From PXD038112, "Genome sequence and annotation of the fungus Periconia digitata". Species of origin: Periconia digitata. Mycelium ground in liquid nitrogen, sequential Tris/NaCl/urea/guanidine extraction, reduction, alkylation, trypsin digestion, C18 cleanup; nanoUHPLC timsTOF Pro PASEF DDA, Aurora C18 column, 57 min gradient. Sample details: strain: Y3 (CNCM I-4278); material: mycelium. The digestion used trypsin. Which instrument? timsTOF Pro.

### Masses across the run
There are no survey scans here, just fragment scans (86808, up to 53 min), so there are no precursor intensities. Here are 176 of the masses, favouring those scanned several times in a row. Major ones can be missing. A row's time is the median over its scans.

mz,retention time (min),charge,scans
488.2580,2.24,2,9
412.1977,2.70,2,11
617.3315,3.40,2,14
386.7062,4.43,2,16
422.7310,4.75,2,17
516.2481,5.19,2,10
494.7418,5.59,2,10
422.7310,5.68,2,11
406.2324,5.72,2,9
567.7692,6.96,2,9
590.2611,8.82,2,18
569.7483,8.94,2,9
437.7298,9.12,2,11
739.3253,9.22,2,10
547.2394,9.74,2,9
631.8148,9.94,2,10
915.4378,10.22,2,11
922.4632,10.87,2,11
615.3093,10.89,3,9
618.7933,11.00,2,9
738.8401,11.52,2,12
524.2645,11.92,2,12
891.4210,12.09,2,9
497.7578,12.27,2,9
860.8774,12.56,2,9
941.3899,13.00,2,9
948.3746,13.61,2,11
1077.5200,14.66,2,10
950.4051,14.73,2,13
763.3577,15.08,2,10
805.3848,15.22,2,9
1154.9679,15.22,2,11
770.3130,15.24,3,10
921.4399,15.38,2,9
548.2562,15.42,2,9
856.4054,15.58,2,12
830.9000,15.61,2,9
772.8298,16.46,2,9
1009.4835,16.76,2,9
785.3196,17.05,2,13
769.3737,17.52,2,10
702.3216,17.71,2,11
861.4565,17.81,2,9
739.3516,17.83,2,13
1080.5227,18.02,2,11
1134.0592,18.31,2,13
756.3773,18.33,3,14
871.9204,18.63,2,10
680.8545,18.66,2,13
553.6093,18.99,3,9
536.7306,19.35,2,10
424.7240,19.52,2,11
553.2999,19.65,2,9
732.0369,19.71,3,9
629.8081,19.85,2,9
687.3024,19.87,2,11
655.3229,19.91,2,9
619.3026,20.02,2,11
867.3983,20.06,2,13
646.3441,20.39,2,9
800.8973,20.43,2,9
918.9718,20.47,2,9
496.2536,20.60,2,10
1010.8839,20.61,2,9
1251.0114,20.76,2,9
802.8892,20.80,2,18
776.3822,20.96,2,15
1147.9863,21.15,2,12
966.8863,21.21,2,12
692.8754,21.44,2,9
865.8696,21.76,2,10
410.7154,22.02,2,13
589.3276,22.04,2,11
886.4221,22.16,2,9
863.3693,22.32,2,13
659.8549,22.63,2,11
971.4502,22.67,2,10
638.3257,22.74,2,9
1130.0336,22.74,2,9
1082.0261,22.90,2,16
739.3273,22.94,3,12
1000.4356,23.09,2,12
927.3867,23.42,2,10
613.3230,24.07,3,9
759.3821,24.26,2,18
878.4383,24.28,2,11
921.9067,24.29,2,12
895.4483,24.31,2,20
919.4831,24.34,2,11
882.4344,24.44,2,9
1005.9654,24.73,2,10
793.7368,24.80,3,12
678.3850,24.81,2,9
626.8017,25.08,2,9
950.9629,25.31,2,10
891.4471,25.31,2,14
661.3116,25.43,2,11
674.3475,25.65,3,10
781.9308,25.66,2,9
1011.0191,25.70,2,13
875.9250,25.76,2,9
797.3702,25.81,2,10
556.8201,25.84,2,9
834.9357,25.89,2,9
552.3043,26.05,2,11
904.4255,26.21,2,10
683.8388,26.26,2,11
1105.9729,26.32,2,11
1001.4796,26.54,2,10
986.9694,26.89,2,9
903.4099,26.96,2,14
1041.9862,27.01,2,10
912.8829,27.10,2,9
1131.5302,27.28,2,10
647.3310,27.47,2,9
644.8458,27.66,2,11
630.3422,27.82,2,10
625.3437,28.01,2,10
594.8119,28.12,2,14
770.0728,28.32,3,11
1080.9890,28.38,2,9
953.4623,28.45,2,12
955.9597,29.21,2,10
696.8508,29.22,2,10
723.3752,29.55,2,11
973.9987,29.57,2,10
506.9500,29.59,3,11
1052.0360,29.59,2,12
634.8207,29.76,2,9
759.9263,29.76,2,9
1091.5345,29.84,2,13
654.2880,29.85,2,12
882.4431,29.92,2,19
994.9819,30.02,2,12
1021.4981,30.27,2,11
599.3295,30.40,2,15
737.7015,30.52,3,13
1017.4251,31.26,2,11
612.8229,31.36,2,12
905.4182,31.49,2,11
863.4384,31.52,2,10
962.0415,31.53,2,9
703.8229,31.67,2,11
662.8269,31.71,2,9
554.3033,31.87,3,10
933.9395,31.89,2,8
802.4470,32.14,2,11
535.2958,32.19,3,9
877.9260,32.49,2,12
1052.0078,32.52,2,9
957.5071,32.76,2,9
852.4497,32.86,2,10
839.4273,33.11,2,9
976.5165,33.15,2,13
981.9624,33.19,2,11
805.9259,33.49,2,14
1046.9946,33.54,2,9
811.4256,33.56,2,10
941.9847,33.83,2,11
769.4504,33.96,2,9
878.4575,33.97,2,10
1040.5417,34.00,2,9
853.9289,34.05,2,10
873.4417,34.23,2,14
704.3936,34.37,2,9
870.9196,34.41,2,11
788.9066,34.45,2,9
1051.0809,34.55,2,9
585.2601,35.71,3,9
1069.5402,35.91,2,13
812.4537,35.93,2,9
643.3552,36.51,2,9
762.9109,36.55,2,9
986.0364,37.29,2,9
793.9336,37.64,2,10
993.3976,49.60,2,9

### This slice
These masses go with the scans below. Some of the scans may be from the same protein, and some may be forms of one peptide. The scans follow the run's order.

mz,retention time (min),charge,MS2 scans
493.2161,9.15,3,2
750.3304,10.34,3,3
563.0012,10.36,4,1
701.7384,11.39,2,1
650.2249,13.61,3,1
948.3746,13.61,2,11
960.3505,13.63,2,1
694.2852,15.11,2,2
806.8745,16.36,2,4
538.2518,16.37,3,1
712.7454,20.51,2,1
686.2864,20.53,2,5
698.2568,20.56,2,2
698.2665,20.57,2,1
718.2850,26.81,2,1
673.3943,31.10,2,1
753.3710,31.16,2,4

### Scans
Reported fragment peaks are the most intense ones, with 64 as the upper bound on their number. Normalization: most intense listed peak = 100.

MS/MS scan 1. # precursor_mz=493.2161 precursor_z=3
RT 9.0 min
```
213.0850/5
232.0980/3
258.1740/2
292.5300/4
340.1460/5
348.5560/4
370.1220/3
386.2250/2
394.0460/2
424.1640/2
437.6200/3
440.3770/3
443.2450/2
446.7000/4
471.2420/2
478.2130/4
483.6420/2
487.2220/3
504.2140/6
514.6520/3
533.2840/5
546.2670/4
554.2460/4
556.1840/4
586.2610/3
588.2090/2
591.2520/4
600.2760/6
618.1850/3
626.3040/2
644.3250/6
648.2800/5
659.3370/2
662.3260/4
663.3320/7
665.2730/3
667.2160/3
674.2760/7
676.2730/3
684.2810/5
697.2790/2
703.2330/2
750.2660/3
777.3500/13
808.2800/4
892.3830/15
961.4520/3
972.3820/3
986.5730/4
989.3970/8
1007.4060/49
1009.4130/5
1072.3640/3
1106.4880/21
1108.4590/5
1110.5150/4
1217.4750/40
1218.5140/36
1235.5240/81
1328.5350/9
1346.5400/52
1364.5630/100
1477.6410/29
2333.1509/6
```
Leading candidate: IEEVDDDEEEKK
Match confidence: 0.99
Source protein: Histidine kinase/HSP90-like ATPase domain-containing protein (PDIGIT_LOCUS8746, A0A9W4XS87)
Peak annotations:
m/z 443.2450: a4
m/z 446.7000: y7(2+)
m/z 471.2420: b4
m/z 487.2220: p-H2O(3+)
m/z 504.2140: y8(2+)
m/z 533.2840: y4
m/z 586.2610: b5
m/z 644.3250: y5-H2O
m/z 662.3260: y5
m/z 674.2760: y11-NH3(2+)
m/z 777.3500: y6
m/z 892.3830: y7
m/z 989.3970: y8-H2O
m/z 1007.4060: y8
m/z 1106.4880: y9
m/z 1218.5140: y10-NH3
m/z 1235.5240: y10
m/z 1346.5400: y11-H2O
m/z 1364.5630: y11
m/z 1477.6410: p

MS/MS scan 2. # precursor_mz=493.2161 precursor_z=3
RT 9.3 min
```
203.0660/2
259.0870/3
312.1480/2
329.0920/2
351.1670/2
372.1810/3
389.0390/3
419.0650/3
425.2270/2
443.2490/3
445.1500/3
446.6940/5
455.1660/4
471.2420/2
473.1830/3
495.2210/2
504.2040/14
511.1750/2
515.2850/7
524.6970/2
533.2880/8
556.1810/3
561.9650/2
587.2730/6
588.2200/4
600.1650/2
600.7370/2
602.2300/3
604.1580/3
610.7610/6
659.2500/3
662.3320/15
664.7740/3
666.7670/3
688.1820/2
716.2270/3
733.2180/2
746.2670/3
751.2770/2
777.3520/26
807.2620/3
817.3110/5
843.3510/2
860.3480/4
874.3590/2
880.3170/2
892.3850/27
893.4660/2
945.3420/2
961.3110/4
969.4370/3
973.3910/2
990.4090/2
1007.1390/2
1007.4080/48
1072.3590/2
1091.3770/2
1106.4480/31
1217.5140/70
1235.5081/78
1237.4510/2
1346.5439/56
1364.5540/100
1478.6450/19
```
The same precursor as scan 1 and at about the same time. Recurring here: that scan's y5, y6, y7, y7(2+), y8, y8(2+), y10 and y11.
Leading candidate: IEEVDDDEEEKK
Match confidence: 0.99
Source protein: Histidine kinase/HSP90-like ATPase domain-containing protein (PDIGIT_LOCUS8746, A0A9W4XS87)
Peak annotations:
m/z 372.1810: b3
m/z 443.2490: a4
m/z 445.1500: internal VDDD
m/z 446.6940: y7(2+)
m/z 471.2420: b4
m/z 473.1830: internal EEVD
m/z 504.2040: y8(2+)
m/z 515.2850: y4-H2O
m/z 533.2880: y4
m/z 662.3320: y5
m/z 777.3520: y6
m/z 874.3590: y7-H2O
m/z 892.3850: y7
m/z 945.3420: b8
m/z 1007.4080: y8
m/z 1217.5140: y10-H2O
m/z 1235.5081: y10
m/z 1346.5439: y11-H2O
m/z 1364.5540: y11

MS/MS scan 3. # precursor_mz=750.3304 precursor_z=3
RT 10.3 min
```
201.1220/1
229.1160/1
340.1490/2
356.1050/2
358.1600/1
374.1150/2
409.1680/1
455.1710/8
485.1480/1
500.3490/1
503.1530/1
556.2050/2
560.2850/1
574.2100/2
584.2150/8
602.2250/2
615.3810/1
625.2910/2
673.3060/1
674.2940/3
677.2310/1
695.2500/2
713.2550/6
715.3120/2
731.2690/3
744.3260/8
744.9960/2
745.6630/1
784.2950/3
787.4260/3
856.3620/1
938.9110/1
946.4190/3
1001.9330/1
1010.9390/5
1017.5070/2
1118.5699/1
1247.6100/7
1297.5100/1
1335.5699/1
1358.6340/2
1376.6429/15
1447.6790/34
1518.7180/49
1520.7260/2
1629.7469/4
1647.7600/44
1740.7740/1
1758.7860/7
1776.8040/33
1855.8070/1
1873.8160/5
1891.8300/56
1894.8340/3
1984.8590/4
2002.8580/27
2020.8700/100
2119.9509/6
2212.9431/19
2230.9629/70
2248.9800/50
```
Leading candidate: EVEDEEAAEETTEGDDKKPK
Match confidence: 0.99
Source protein: Histidine kinase/HSP90-like ATPase domain-containing protein (PDIGIT_LOCUS8746, A0A9W4XS87)
Peak annotations:
m/z 201.1220: a2
m/z 229.1160: b2
m/z 340.1490: b3-H2O
m/z 356.1050: internal EDE-H2O
m/z 358.1600: b3
m/z 374.1150: internal EDE
m/z 455.1710: b4-H2O
m/z 500.3490: y4
m/z 584.2150: b5-H2O
m/z 602.2250: b5
m/z 615.3810: y5
m/z 674.2940: y18(3+)
m/z 713.2550: b6-H2O
m/z 731.2690: b6
m/z 744.3260: p-H2O(3+)
m/z 784.2950: b7-H2O
m/z 787.4260: y7
m/z 946.4190: y17(2+)
m/z 1001.9330: y18-H2O(2+)
m/z 1010.9390: y18(2+)
m/z 1017.5070: y9
m/z 1118.5699: y10
m/z 1247.6100: y11
m/z 1358.6340: y12-H2O
m/z 1376.6429: y12
m/z 1447.6790: y13
m/z 1518.7180: y14
m/z 1629.7469: y15-H2O
m/z 1647.7600: y15
m/z 1758.7860: y16-H2O
m/z 1776.8040: y16
m/z 1873.8160: y17-H2O
m/z 1891.8300: y17
m/z 2002.8580: y18-H2O
m/z 2020.8700: y18
m/z 2119.9509: y19
m/z 2248.9800: p

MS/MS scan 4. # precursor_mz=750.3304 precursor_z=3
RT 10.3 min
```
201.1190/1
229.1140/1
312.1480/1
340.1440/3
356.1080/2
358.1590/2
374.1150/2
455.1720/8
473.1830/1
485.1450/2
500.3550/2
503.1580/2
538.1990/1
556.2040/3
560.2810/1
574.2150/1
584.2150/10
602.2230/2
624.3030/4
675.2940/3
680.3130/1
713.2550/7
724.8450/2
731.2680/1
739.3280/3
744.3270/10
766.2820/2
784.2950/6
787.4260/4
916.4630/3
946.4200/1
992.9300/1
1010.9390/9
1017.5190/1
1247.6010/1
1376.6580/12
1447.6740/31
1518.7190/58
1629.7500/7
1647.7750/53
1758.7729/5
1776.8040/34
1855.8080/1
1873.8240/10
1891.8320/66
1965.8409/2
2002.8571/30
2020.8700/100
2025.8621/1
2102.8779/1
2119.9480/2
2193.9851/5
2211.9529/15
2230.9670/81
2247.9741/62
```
The same precursor as scan 3 and at about the same time. The peaks in common include that scan's y14, y15, y16, y17, y17(2+), y18, y18(2+) and y19.
Leading candidate: EVEDEEAAEETTEGDDKKPK
Match confidence: 0.99
Source protein: Histidine kinase/HSP90-like ATPase domain-containing protein (PDIGIT_LOCUS8746, A0A9W4XS87)
Peak annotations:
m/z 201.1190: a2
m/z 229.1140: b2
m/z 340.1440: b3-H2O
m/z 356.1080: internal EDE-H2O
m/z 358.1590: b3
m/z 374.1150: internal EDE
m/z 455.1720: b4-H2O
m/z 473.1830: b4
m/z 500.3550: y4
m/z 503.1580: internal EDEE
m/z 584.2150: b5-H2O
m/z 602.2230: b5
m/z 624.3030: y11(2+)
m/z 680.3130: y12-NH3(2+)
m/z 713.2550: b6-H2O
m/z 731.2680: b6
m/z 744.3270: p-H2O(3+)
m/z 784.2950: b7-H2O
m/z 787.4260: y7
m/z 916.4630: y8
m/z 946.4200: y17(2+)
m/z 1010.9390: y18(2+)
m/z 1017.5190: y9
m/z 1247.6010: y11
m/z 1376.6580: y12
m/z 1447.6740: y13
m/z 1518.7190: y14
m/z 1629.7500: y15-H2O
m/z 1647.7750: y15
m/z 1758.7729: y16-H2O
m/z 1776.8040: y16
m/z 1873.8240: y17-H2O
m/z 1891.8320: y17
m/z 2002.8571: y18-H2O
m/z 2020.8700: y18
m/z 2102.8779: b19
m/z 2119.9480: y19

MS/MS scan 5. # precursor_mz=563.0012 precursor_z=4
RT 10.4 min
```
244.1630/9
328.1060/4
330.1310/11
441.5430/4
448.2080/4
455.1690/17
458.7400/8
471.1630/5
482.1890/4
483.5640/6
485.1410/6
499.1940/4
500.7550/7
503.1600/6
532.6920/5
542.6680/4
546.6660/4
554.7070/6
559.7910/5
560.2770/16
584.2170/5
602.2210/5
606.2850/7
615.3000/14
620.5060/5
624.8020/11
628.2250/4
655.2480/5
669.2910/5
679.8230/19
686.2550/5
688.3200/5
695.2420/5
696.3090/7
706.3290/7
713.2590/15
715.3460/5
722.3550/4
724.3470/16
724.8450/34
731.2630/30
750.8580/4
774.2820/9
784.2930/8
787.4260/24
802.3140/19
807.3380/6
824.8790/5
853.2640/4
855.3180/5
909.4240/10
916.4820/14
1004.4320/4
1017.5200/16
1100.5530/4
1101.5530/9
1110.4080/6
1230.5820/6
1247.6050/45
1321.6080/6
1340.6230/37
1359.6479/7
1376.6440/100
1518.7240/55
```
Same neutral mass as scan 3, in a different charge state and at about the same time. Recurring here: that scan's b5, b6, y7, y9, y11, y12 and y14.
Leading candidate: EVEDEEAAEETTEGDDKKPK
Match confidence: 0.99
Source protein: Histidine kinase/HSP90-like ATPase domain-containing protein (PDIGIT_LOCUS8746, A0A9W4XS87)
Peak annotations:
m/z 244.1630: y2
m/z 330.1310: internal EEA
m/z 455.1690: b4-H2O
m/z 458.7400: y8(2+)
m/z 500.7550: y9-NH3(2+)
m/z 503.1600: internal EDEE
m/z 559.7910: y10(2+)
m/z 584.2170: b5-H2O
m/z 602.2210: b5
m/z 615.3000: y11-H2O(2+)
m/z 669.2910: b18(3+)
m/z 679.8230: y12-H2O(2+)
m/z 713.2590: b6-H2O
m/z 715.3460: y13-H2O(2+)
m/z 724.3470: y13(2+)
m/z 731.2630: b6
m/z 750.8580: y14-H2O(2+)
m/z 784.2930: b7-H2O
m/z 787.4260: y7
m/z 802.3140: b7
m/z 916.4820: y8
m/z 1017.5200: y9
m/z 1100.5530: y10-H2O
m/z 1101.5530: y10-NH3
m/z 1230.5820: y11-NH3
m/z 1247.6050: y11
m/z 1359.6479: y12-NH3
m/z 1376.6440: y12
m/z 1518.7240: y14

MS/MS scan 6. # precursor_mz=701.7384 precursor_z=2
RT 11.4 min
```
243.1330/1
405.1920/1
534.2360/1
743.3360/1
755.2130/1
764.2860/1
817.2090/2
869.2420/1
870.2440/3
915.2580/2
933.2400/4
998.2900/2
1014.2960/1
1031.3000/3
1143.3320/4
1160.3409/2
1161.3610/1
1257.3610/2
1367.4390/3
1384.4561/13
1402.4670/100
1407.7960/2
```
Leading candidate: IEEVDDDEEEK with an iron(III) ion in place of three protons (+52.911 Da) (unlocalised)
Match confidence: 0.40
Source protein: Histidine kinase/HSP90-like ATPase domain-containing protein (PDIGIT_LOCUS8746, A0A9W4XS87), if the peptide is right
Peak annotations:
m/z 243.1330: b2
m/z 405.1920: y3
m/z 534.2360: y4
m/z 817.2090: y6
m/z 869.2420: b7
m/z 998.2900: b8
m/z 1031.3000: y8
m/z 1143.3320: y9-NH3
m/z 1160.3409: y9
m/z 1402.4670: p

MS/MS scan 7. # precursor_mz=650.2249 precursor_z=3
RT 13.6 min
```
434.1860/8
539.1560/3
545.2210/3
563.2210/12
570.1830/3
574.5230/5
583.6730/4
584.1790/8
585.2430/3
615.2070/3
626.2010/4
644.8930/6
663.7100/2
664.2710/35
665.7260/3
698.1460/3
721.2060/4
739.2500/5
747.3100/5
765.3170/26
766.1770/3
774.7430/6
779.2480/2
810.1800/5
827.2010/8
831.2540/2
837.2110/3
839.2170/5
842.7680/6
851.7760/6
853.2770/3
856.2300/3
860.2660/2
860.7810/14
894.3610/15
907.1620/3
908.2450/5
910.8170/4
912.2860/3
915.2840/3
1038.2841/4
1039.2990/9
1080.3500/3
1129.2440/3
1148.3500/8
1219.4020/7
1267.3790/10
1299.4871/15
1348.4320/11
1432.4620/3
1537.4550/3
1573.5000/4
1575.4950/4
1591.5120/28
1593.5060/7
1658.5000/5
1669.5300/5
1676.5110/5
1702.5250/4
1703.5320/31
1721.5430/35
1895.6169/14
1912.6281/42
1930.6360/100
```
Leading candidate: EVEDEEAAEETTEGDDK, carrying an iron(III) ion in place of three protons (+52.911 Da) at an undetermined site
Match confidence: 0.40
Source protein: Histidine kinase/HSP90-like ATPase domain-containing protein (PDIGIT_LOCUS8746, A0A9W4XS87), if the peptide is right
Peak annotations:
m/z 434.1860: y4
m/z 545.2210: y5-H2O
m/z 563.2210: y5
m/z 664.2710: y6
m/z 747.3100: y7-H2O
m/z 765.3170: y7
m/z 851.7760: y15-H2O(2+)
m/z 860.7810: y15(2+)
m/z 894.3610: y8
m/z 1267.3790: b11-H2O
m/z 1573.5000: y14-H2O
m/z 1591.5120: y14
m/z 1669.5300: b15-H2O
m/z 1702.5250: y15-H2O
m/z 1703.5320: y15-NH3

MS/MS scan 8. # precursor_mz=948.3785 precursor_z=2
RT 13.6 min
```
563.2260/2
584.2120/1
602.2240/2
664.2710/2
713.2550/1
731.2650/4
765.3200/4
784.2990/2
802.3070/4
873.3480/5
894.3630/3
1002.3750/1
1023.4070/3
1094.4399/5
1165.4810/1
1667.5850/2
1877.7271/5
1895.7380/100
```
Relative to scan 3, this peptide measures about 353.23 Da lighter. Recurring here: scan 3's b5 and b6. Moved by the same mass: that scan's y9 to 664.2710 (y6 here), y11 to 894.3630 (y8 here), y12 to 1023.4070 (y9 here), y13 to 1094.4399 (y10 here), y14 to 1165.4810 (y11 here).
Leading candidate: EVEDEEAAEETTEGDDK
Match confidence: 0.99
Source protein: Histidine kinase/HSP90-like ATPase domain-containing protein (PDIGIT_LOCUS8746, A0A9W4XS87)
Peak annotations:
m/z 563.2260: y5
m/z 584.2120: b5-H2O
m/z 602.2240: b5
m/z 664.2710: y6
m/z 713.2550: b6-H2O
m/z 731.2650: b6
m/z 765.3200: y7
m/z 784.2990: b7-H2O
m/z 802.3070: b7
m/z 873.3480: b8
m/z 894.3630: y8
m/z 1002.3750: b9
m/z 1023.4070: y9
m/z 1094.4399: y10
m/z 1165.4810: y11
m/z 1895.7380: p

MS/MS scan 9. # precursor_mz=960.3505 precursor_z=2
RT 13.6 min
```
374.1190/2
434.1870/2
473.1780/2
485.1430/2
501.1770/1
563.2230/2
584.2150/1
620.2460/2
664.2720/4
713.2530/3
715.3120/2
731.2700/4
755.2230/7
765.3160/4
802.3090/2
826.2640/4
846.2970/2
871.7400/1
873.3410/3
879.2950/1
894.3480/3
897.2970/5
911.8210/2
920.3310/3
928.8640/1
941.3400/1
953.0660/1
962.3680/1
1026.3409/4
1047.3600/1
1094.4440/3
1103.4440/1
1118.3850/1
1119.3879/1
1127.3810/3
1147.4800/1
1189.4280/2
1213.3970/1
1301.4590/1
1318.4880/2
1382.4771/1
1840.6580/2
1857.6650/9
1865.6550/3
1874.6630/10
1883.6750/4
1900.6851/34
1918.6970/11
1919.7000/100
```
Leading candidate: no confident match

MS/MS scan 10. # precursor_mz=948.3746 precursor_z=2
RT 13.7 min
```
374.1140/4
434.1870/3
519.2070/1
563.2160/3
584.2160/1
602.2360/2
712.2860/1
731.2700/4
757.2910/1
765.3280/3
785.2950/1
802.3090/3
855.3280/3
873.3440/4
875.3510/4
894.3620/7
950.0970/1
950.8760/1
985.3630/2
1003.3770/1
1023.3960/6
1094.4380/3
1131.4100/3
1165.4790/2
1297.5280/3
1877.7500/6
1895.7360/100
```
Same precursor as scan 8 and at about the same time. The peaks in common include that scan's b6, b7, b8, y7, y8, y9, y10 and y11.
Leading candidate: EVEDEEAAEETTEGDDK
Match confidence: 0.99
Source protein: Histidine kinase/HSP90-like ATPase domain-containing protein (PDIGIT_LOCUS8746, A0A9W4XS87)
Peak annotations:
m/z 434.1870: y4
m/z 584.2160: b5-H2O
m/z 602.2360: b5
m/z 712.2860: y13(2+)
m/z 731.2700: b6
m/z 765.3280: y7
m/z 802.3090: b7
m/z 855.3280: b8-H2O
m/z 873.3440: b8
m/z 875.3510: y16-NH3(2+)
m/z 894.3620: y8
m/z 1023.3960: y9
m/z 1094.4380: y10
m/z 1131.4100: b10
m/z 1165.4790: y11
m/z 1895.7360: p

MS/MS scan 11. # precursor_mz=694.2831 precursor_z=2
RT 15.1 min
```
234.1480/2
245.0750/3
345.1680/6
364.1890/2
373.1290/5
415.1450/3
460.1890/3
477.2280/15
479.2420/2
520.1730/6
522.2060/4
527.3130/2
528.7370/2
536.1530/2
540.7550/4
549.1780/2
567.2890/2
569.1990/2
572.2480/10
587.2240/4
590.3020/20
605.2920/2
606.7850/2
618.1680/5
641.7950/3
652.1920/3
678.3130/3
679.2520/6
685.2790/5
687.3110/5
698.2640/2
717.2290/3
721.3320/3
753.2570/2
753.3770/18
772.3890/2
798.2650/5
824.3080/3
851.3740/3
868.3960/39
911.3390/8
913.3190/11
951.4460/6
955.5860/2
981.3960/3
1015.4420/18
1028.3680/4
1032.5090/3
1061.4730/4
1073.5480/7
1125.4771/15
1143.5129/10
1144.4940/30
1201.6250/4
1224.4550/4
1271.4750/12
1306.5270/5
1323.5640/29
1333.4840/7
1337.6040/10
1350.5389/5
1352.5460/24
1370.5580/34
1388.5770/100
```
Leading candidate: DEQM[Oxidation]DYLNESK
Match confidence: 0.99
Source protein: Histidine kinase/HSP90-like ATPase domain-containing protein (PDIGIT_LOCUS8746, A0A9W4XS87)
Peak annotations:
m/z 234.1480: y2
m/z 245.0750: b2
m/z 373.1290: b3
m/z 477.2280: y4
m/z 520.1730: b4
m/z 572.2480: y9(2+)
m/z 618.1680: b5-NH3
m/z 685.2790: p-H2O(2+)
m/z 753.3770: y6
m/z 798.2650: b6
m/z 851.3740: y7-NH3
m/z 868.3960: y7
m/z 911.3390: b7
m/z 1015.4420: y8
m/z 1125.4771: y9-H2O
m/z 1143.5129: y9
m/z 1224.4550: b10-NH3

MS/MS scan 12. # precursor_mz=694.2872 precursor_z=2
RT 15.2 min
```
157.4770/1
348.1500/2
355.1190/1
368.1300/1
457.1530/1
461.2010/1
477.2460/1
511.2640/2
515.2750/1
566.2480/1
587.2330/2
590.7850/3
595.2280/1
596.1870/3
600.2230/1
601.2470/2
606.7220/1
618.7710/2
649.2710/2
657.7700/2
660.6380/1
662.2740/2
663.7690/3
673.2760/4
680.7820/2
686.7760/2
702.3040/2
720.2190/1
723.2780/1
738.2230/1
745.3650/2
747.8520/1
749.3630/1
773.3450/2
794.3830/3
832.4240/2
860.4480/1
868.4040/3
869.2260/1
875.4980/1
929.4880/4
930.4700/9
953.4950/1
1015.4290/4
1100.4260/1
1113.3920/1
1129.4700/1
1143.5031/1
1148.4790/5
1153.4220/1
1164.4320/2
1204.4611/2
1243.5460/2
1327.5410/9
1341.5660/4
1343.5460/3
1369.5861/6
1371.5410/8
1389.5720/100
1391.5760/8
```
The same precursor as scan 11 and at about the same time. The peaks in common include that scan's y7, y8 and y9.
Leading candidate: DEQM[Oxidation]DYLNESK
Match confidence: 0.90
Source protein: Histidine kinase/HSP90-like ATPase domain-containing protein (PDIGIT_LOCUS8746, A0A9W4XS87)
Peak annotations:
m/z 355.1190: b3-H2O
m/z 868.4040: y7
m/z 1015.4290: y8
m/z 1143.5031: y9

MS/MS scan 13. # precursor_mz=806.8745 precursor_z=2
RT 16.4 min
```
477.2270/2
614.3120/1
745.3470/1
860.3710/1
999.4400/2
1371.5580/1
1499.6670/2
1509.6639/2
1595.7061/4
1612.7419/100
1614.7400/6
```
Leading candidate: LKDEQMDYLNESK
Match confidence: 0.90
Source protein: Histidine kinase/HSP90-like ATPase domain-containing protein (PDIGIT_LOCUS8746, A0A9W4XS87)
Peak annotations:
m/z 477.2270: y4
m/z 614.3120: b5
m/z 745.3470: b6
m/z 860.3710: b7
m/z 999.4400: y8
m/z 1371.5580: y11
m/z 1499.6670: y12
m/z 1612.7419: p

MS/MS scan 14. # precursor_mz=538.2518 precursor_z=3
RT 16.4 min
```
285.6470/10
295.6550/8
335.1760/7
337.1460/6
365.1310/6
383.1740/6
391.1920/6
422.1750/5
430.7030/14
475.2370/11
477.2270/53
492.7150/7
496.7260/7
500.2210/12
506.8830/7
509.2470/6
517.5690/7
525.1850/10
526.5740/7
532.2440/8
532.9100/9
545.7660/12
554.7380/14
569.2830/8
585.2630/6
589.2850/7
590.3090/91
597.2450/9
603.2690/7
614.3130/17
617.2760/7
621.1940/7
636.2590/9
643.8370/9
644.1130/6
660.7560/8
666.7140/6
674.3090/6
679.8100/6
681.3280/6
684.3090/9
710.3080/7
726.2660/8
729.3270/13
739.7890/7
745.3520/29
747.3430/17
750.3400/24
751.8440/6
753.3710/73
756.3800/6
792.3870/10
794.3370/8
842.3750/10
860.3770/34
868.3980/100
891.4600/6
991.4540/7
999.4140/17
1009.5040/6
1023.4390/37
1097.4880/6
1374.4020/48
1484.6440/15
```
The same neutral mass as scan 13, at another charge and at about the same time. The peaks in common include scan 13's b5, b6, b7 and y4.
Leading candidate: LKDEQMDYLNESK
Match confidence: 0.99
Source protein: Histidine kinase/HSP90-like ATPase domain-containing protein (PDIGIT_LOCUS8746, A0A9W4XS87)
Peak annotations:
m/z 295.6550: y5(2+)
m/z 391.1920: internal YLN
m/z 422.1750: b7-NH3(2+)
m/z 477.2270: y4
m/z 500.2210: y8(2+)
m/z 532.2440: p-H2O(3+)
m/z 590.3090: y5
m/z 614.3130: b5
m/z 617.2760: b10-NH3(2+)
m/z 745.3520: b6
m/z 750.3400: y12(2+)
m/z 753.3710: y6
m/z 842.3750: b7-H2O
m/z 860.3770: b7
m/z 868.3980: y7
m/z 1023.4390: b8

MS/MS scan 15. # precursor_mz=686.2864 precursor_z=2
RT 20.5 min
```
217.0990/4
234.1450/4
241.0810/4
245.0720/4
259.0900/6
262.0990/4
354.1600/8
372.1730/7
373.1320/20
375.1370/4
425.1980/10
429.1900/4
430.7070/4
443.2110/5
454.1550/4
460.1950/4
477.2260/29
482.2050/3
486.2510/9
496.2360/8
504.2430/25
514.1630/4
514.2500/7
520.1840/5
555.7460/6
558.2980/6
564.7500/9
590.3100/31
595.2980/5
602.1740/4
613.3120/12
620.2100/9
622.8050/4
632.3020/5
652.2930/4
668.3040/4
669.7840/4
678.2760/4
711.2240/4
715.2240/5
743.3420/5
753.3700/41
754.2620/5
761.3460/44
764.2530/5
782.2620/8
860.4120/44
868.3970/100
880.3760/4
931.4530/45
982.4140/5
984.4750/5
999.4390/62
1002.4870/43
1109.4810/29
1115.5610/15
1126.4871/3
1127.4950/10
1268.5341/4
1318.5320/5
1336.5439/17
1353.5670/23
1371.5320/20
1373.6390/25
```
Relative to scan 11, the neutral mass is about 15.99 Da lighter. Recurring here: that scan's b2, b3, y2, y4, y6 and y7. Shifted by that mass: that scan's b6 to 782.2620, y8 to 999.4390, y9 to 1127.4950.
Leading candidate: DEQMDYLNESK
Match confidence: 0.99
Source protein: Histidine kinase/HSP90-like ATPase domain-containing protein (PDIGIT_LOCUS8746, A0A9W4XS87)
Peak annotations:
m/z 234.1450: y2
m/z 245.0720: b2
m/z 373.1320: b3
m/z 460.1950: y4-NH3
m/z 477.2260: y4
m/z 590.3100: y5
m/z 602.1740: b5-NH3
m/z 753.3700: y6
m/z 754.2620: a6
m/z 764.2530: b6-H2O
m/z 782.2620: b6
m/z 868.3970: y7
m/z 982.4140: y8-NH3
m/z 999.4390: y8
m/z 1109.4810: y9-H2O
m/z 1127.4950: y9

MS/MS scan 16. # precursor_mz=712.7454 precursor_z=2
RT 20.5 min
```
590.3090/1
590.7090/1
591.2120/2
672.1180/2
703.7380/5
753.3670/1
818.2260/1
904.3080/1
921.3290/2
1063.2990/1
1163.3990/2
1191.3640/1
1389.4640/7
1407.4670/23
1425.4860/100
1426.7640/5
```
Leading candidate: DEQMDYLNESK and an iron(III) ion in place of three protons (+52.911 Da), position not fixed by the fragments
Match confidence: 0.40
Source protein: Histidine kinase/HSP90-like ATPase domain-containing protein (PDIGIT_LOCUS8746, A0A9W4XS87), if the peptide is right
Peak annotations:
m/z 590.3090: y5
m/z 590.7090: y9(2+)
m/z 672.1180: b5
m/z 703.7380: p-H2O(2+)
m/z 753.3670: y6
m/z 921.3290: y7
m/z 1163.3990: y9-NH3
m/z 1191.3640: b9

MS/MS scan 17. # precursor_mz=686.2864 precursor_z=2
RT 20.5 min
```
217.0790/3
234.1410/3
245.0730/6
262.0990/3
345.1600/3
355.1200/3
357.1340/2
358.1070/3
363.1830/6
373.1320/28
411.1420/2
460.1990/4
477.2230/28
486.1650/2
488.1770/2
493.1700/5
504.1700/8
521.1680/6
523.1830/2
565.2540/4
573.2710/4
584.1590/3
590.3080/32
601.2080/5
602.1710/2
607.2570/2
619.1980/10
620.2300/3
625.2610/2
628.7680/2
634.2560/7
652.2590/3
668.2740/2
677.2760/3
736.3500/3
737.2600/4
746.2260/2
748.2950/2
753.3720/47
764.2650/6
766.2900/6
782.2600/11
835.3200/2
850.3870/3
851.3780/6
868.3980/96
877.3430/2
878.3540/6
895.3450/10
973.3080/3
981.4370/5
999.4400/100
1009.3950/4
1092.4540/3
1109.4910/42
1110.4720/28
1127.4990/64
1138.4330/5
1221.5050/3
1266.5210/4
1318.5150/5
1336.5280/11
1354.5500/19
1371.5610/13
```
The same precursor as scan 15 and at about the same time. The peaks in common include that scan's b6, y2, y4, y5, y6, y7, y8 and y9.
Leading candidate: DEQMDYLNESK
Match confidence: 0.99
Source protein: Histidine kinase/HSP90-like ATPase domain-containing protein (PDIGIT_LOCUS8746, A0A9W4XS87)
Peak annotations:
m/z 217.0790: a2
m/z 234.1410: y2
m/z 245.0730: b2
m/z 355.1200: b3-H2O
m/z 363.1830: y3
m/z 373.1320: b3
m/z 460.1990: y4-NH3
m/z 477.2230: y4
m/z 486.1650: b4-H2O
m/z 504.1700: b4
m/z 590.3080: y5
m/z 602.1710: b5-NH3
m/z 619.1980: b5
m/z 628.7680: y10(2+)
m/z 677.2760: p-H2O(2+)
m/z 736.3500: y6-NH3
m/z 753.3720: y6
m/z 764.2650: b6-H2O
m/z 782.2600: b6
m/z 850.3870: y7-H2O
m/z 851.3780: y7-NH3
m/z 868.3980: y7
m/z 877.3430: b7-H2O
m/z 895.3450: b7
m/z 981.4370: y8-H2O
m/z 999.4400: y8
m/z 1009.3950: b8
m/z 1109.4910: y9-H2O
m/z 1110.4720: y9-NH3
m/z 1127.4990: y9
m/z 1138.4330: b9
m/z 1371.5610: p

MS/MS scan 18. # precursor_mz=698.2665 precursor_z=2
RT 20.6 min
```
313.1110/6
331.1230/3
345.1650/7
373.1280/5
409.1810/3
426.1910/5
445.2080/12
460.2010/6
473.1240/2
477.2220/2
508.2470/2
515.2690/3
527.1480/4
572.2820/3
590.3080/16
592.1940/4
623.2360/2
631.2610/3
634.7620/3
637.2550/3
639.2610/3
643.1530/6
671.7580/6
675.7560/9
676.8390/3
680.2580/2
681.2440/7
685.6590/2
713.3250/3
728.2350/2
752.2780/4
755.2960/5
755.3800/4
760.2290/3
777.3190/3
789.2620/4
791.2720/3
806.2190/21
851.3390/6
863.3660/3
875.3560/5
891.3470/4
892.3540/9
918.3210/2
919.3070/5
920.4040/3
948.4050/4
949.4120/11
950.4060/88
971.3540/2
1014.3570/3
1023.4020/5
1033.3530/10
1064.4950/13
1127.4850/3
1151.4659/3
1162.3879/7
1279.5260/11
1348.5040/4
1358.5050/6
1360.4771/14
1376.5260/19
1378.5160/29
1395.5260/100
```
Relative to scan 15, this peptide measures about 23.96 Da heavier. The peaks in common include scan 15's b3, y4 and y5. Shifted by that mass: scan 15's b6 to 806.2190, y7 to 892.3540, y8 to 1023.4020, y9 to 1151.4659.
Leading candidate: DEQMDYLNESK, carrying an aluminium ion in place of three protons (+23.958 Da) at an undetermined site
Match confidence: 0.90
Source protein: Histidine kinase/HSP90-like ATPase domain-containing protein (PDIGIT_LOCUS8746, A0A9W4XS87)
Peak annotations:
m/z 373.1280: b3
m/z 460.2010: y4-NH3
m/z 477.2220: y4
m/z 590.3080: y5
m/z 643.1530: b5
m/z 806.2190: b6
m/z 892.3540: y7
m/z 919.3070: b7
m/z 1023.4020: y8
m/z 1033.3530: b8
m/z 1151.4659: y9
m/z 1162.3879: b9
m/z 1395.5260: p

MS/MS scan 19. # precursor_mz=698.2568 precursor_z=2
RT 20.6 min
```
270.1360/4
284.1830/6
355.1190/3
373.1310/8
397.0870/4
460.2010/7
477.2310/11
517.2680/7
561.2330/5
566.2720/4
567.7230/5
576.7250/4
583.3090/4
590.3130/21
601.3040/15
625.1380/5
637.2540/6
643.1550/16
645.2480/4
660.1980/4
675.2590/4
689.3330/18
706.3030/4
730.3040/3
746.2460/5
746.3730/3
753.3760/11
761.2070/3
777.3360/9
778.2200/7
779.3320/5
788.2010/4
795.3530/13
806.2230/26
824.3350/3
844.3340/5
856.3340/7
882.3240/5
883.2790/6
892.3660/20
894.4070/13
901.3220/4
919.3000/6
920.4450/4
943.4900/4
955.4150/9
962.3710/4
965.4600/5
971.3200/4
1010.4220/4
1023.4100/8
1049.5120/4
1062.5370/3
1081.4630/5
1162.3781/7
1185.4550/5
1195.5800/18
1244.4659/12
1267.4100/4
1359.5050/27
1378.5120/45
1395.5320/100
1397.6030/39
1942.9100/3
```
Same precursor as scan 18 and at about the same time. The peaks in common include that scan's b5, b6, b7, b9, y4, y5, y7 and y8.
Leading candidate: DEQMDYLNESK with an aluminium ion in place of three protons (+23.958 Da) (unlocalised)
Match confidence: 0.90
Source protein: Histidine kinase/HSP90-like ATPase domain-containing protein (PDIGIT_LOCUS8746, A0A9W4XS87)
Peak annotations:
m/z 355.1190: b3-H2O
m/z 373.1310: b3
m/z 460.2010: y4-NH3
m/z 477.2310: y4
m/z 567.7230: y9-NH3(2+)
m/z 590.3130: y5
m/z 625.1380: b5-H2O
m/z 643.1550: b5
m/z 753.3760: y6
m/z 788.2010: b6-H2O
m/z 806.2230: b6
m/z 892.3660: y7
m/z 919.3000: b7
m/z 1023.4100: y8
m/z 1162.3781: b9
m/z 1395.5320: p

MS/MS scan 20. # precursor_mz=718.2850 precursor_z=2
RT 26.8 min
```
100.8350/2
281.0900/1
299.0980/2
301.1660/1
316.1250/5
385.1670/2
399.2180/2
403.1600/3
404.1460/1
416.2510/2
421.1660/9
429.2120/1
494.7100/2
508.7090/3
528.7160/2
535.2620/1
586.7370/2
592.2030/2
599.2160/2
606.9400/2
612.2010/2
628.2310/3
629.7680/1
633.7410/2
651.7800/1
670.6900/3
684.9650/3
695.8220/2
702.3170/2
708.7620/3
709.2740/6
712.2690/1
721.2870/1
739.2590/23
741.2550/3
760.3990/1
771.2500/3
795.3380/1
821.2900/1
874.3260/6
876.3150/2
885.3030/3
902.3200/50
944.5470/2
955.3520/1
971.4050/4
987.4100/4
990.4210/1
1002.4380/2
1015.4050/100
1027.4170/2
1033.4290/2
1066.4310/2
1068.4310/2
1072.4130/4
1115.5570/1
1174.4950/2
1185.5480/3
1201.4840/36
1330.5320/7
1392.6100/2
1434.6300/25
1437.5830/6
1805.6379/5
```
Leading candidate: HNDDEQYIWES
Match confidence: 0.98
Source protein: Histidine kinase/HSP90-like ATPase domain-containing protein (PDIGIT_LOCUS8746, A0A9W4XS87)
Peak annotations:
m/z 316.1250: internal WE
m/z 403.1600: y3-H2O
m/z 421.1660: y3
m/z 429.2120: internal IWE
m/z 739.2590: b6
m/z 874.3260: a7
m/z 885.3030: b7-NH3
m/z 902.3200: b7
m/z 987.4100: a8
m/z 1015.4050: b8
m/z 1201.4840: b9
m/z 1330.5320: b10

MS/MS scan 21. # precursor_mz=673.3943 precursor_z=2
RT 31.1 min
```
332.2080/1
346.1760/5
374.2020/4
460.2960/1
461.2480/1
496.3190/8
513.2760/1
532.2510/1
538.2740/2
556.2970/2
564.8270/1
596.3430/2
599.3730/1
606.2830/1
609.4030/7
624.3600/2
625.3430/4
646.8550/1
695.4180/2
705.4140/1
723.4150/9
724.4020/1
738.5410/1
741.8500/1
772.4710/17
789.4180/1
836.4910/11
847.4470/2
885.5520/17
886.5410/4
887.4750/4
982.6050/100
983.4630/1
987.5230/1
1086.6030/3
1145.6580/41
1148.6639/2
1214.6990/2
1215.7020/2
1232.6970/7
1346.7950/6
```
Leading candidate: ISYPIYLHVLK
Match confidence: 0.99
Source protein: Histidine kinase/HSP90-like ATPase domain-containing protein (PDIGIT_LOCUS8746, A0A9W4XS87)
Peak annotations:
m/z 346.1760: b3-H2O
m/z 461.2480: b4
m/z 496.3190: y4
m/z 513.2760: internal YLHV
m/z 564.8270: y9-NH3(2+)
m/z 609.4030: y5
m/z 723.4150: internal PIYLHV
m/z 772.4710: y6
m/z 885.5520: y7
m/z 982.6050: y8
m/z 987.5230: b8
m/z 1086.6030: b9
m/z 1145.6580: y9
m/z 1214.6990: y10-H2O
m/z 1232.6970: y10

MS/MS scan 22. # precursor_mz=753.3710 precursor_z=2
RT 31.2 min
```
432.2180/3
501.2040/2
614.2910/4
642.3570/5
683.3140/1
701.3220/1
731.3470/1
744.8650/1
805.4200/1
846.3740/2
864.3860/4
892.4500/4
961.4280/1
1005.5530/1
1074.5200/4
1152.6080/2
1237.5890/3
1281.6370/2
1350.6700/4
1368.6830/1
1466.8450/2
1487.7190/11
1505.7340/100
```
Leading candidate: HSEFISYPIYLH
Match confidence: 0.99
Source protein: Histidine kinase/HSP90-like ATPase domain-containing protein (PDIGIT_LOCUS8746, A0A9W4XS87)
Peak annotations:
m/z 432.2180: y3
m/z 501.2040: b4
m/z 614.2910: b5
m/z 642.3570: y5
m/z 683.3140: b6-H2O
m/z 701.3220: b6
m/z 744.8650: p-NH3(2+)
m/z 805.4200: y6
m/z 846.3740: b7-H2O
m/z 864.3860: b7
m/z 892.4500: y7
m/z 961.4280: b8
m/z 1005.5530: y8
m/z 1074.5200: b9
m/z 1152.6080: y9
m/z 1237.5890: b10
m/z 1281.6370: y10
m/z 1350.6700: b11
m/z 1368.6830: y11
m/z 1505.7340: p

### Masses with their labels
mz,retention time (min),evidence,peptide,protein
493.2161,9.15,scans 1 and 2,IEEVDDDEEEKK,Histidine kinase/HSP90-like ATPase domain-containing protein (A0A9W4XS87)
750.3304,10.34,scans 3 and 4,EVEDEEAAEETTEGDDKKPK,Histidine kinase/HSP90-like ATPase domain-containing protein (A0A9W4XS87)
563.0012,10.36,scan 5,EVEDEEAAEETTEGDDKKPK,Histidine kinase/HSP90-like ATPase domain-containing protein (A0A9W4XS87)
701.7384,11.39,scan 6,"IEEVDDDEEEK plus an iron(III) ion in place of three protons (+52.911 Da), site not determined (only a guess)","Histidine kinase/HSP90-like ATPase domain-containing protein (A0A9W4XS87), if the peptide is right"
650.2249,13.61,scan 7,"EVEDEEAAEETTEGDDK, carrying an iron(III) ion in place of three protons (+52.911 Da) at an undetermined site (only a guess)","Histidine kinase/HSP90-like ATPase domain-containing protein (A0A9W4XS87), if the peptide is right"
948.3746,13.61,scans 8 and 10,EVEDEEAAEETTEGDDK,Histidine kinase/HSP90-like ATPase domain-containing protein (A0A9W4XS87)
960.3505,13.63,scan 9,unknown,-
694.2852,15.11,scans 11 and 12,DEQM[Oxidation]DYLNESK,Histidine kinase/HSP90-like ATPase domain-containing protein (A0A9W4XS87)
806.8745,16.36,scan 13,LKDEQMDYLNESK,Histidine kinase/HSP90-like ATPase domain-containing protein (A0A9W4XS87)
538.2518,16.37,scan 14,LKDEQMDYLNESK,Histidine kinase/HSP90-like ATPase domain-containing protein (A0A9W4XS87)
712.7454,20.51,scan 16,DEQMDYLNESK with an iron(III) ion in place of three protons (+52.911 Da); the site is not settled (only a guess),"Histidine kinase/HSP90-like ATPase domain-containing protein (A0A9W4XS87), if the peptide is right"
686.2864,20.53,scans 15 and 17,DEQMDYLNESK,Histidine kinase/HSP90-like ATPase domain-containing protein (A0A9W4XS87)
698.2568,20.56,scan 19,"DEQMDYLNESK and an aluminium ion in place of three protons (+23.958 Da), position not fixed by the fragments",Histidine kinase/HSP90-like ATPase domain-containing protein (A0A9W4XS87)
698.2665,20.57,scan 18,DEQMDYLNESK with an aluminium ion in place of three protons (+23.958 Da) (unlocalised),Histidine kinase/HSP90-like ATPase domain-containing protein (A0A9W4XS87)
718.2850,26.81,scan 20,HNDDEQYIWES,Histidine kinase/HSP90-like ATPase domain-containing protein (A0A9W4XS87)
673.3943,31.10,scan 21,ISYPIYLHVLK,Histidine kinase/HSP90-like ATPase domain-containing protein (A0A9W4XS87)
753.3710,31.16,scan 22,HSEFISYPIYLH,Histidine kinase/HSP90-like ATPase domain-containing protein (A0A9W4XS87)

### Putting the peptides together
- Scans 1, 2, 3, 4, 5, 8, 10, 11, 12, 13, 14, 15, 17, 18, 19, 20, 21 and 22: 8 peptides of Histidine kinase/HSP90-like ATPase domain-containing protein (PDIGIT_LOCUS8746, A0A9W4XS87). These scans cover residues 140-150, 177-189, 197-211 and 216-247 of its 702 residues. Scans 6, 7 and 16 may belong here too.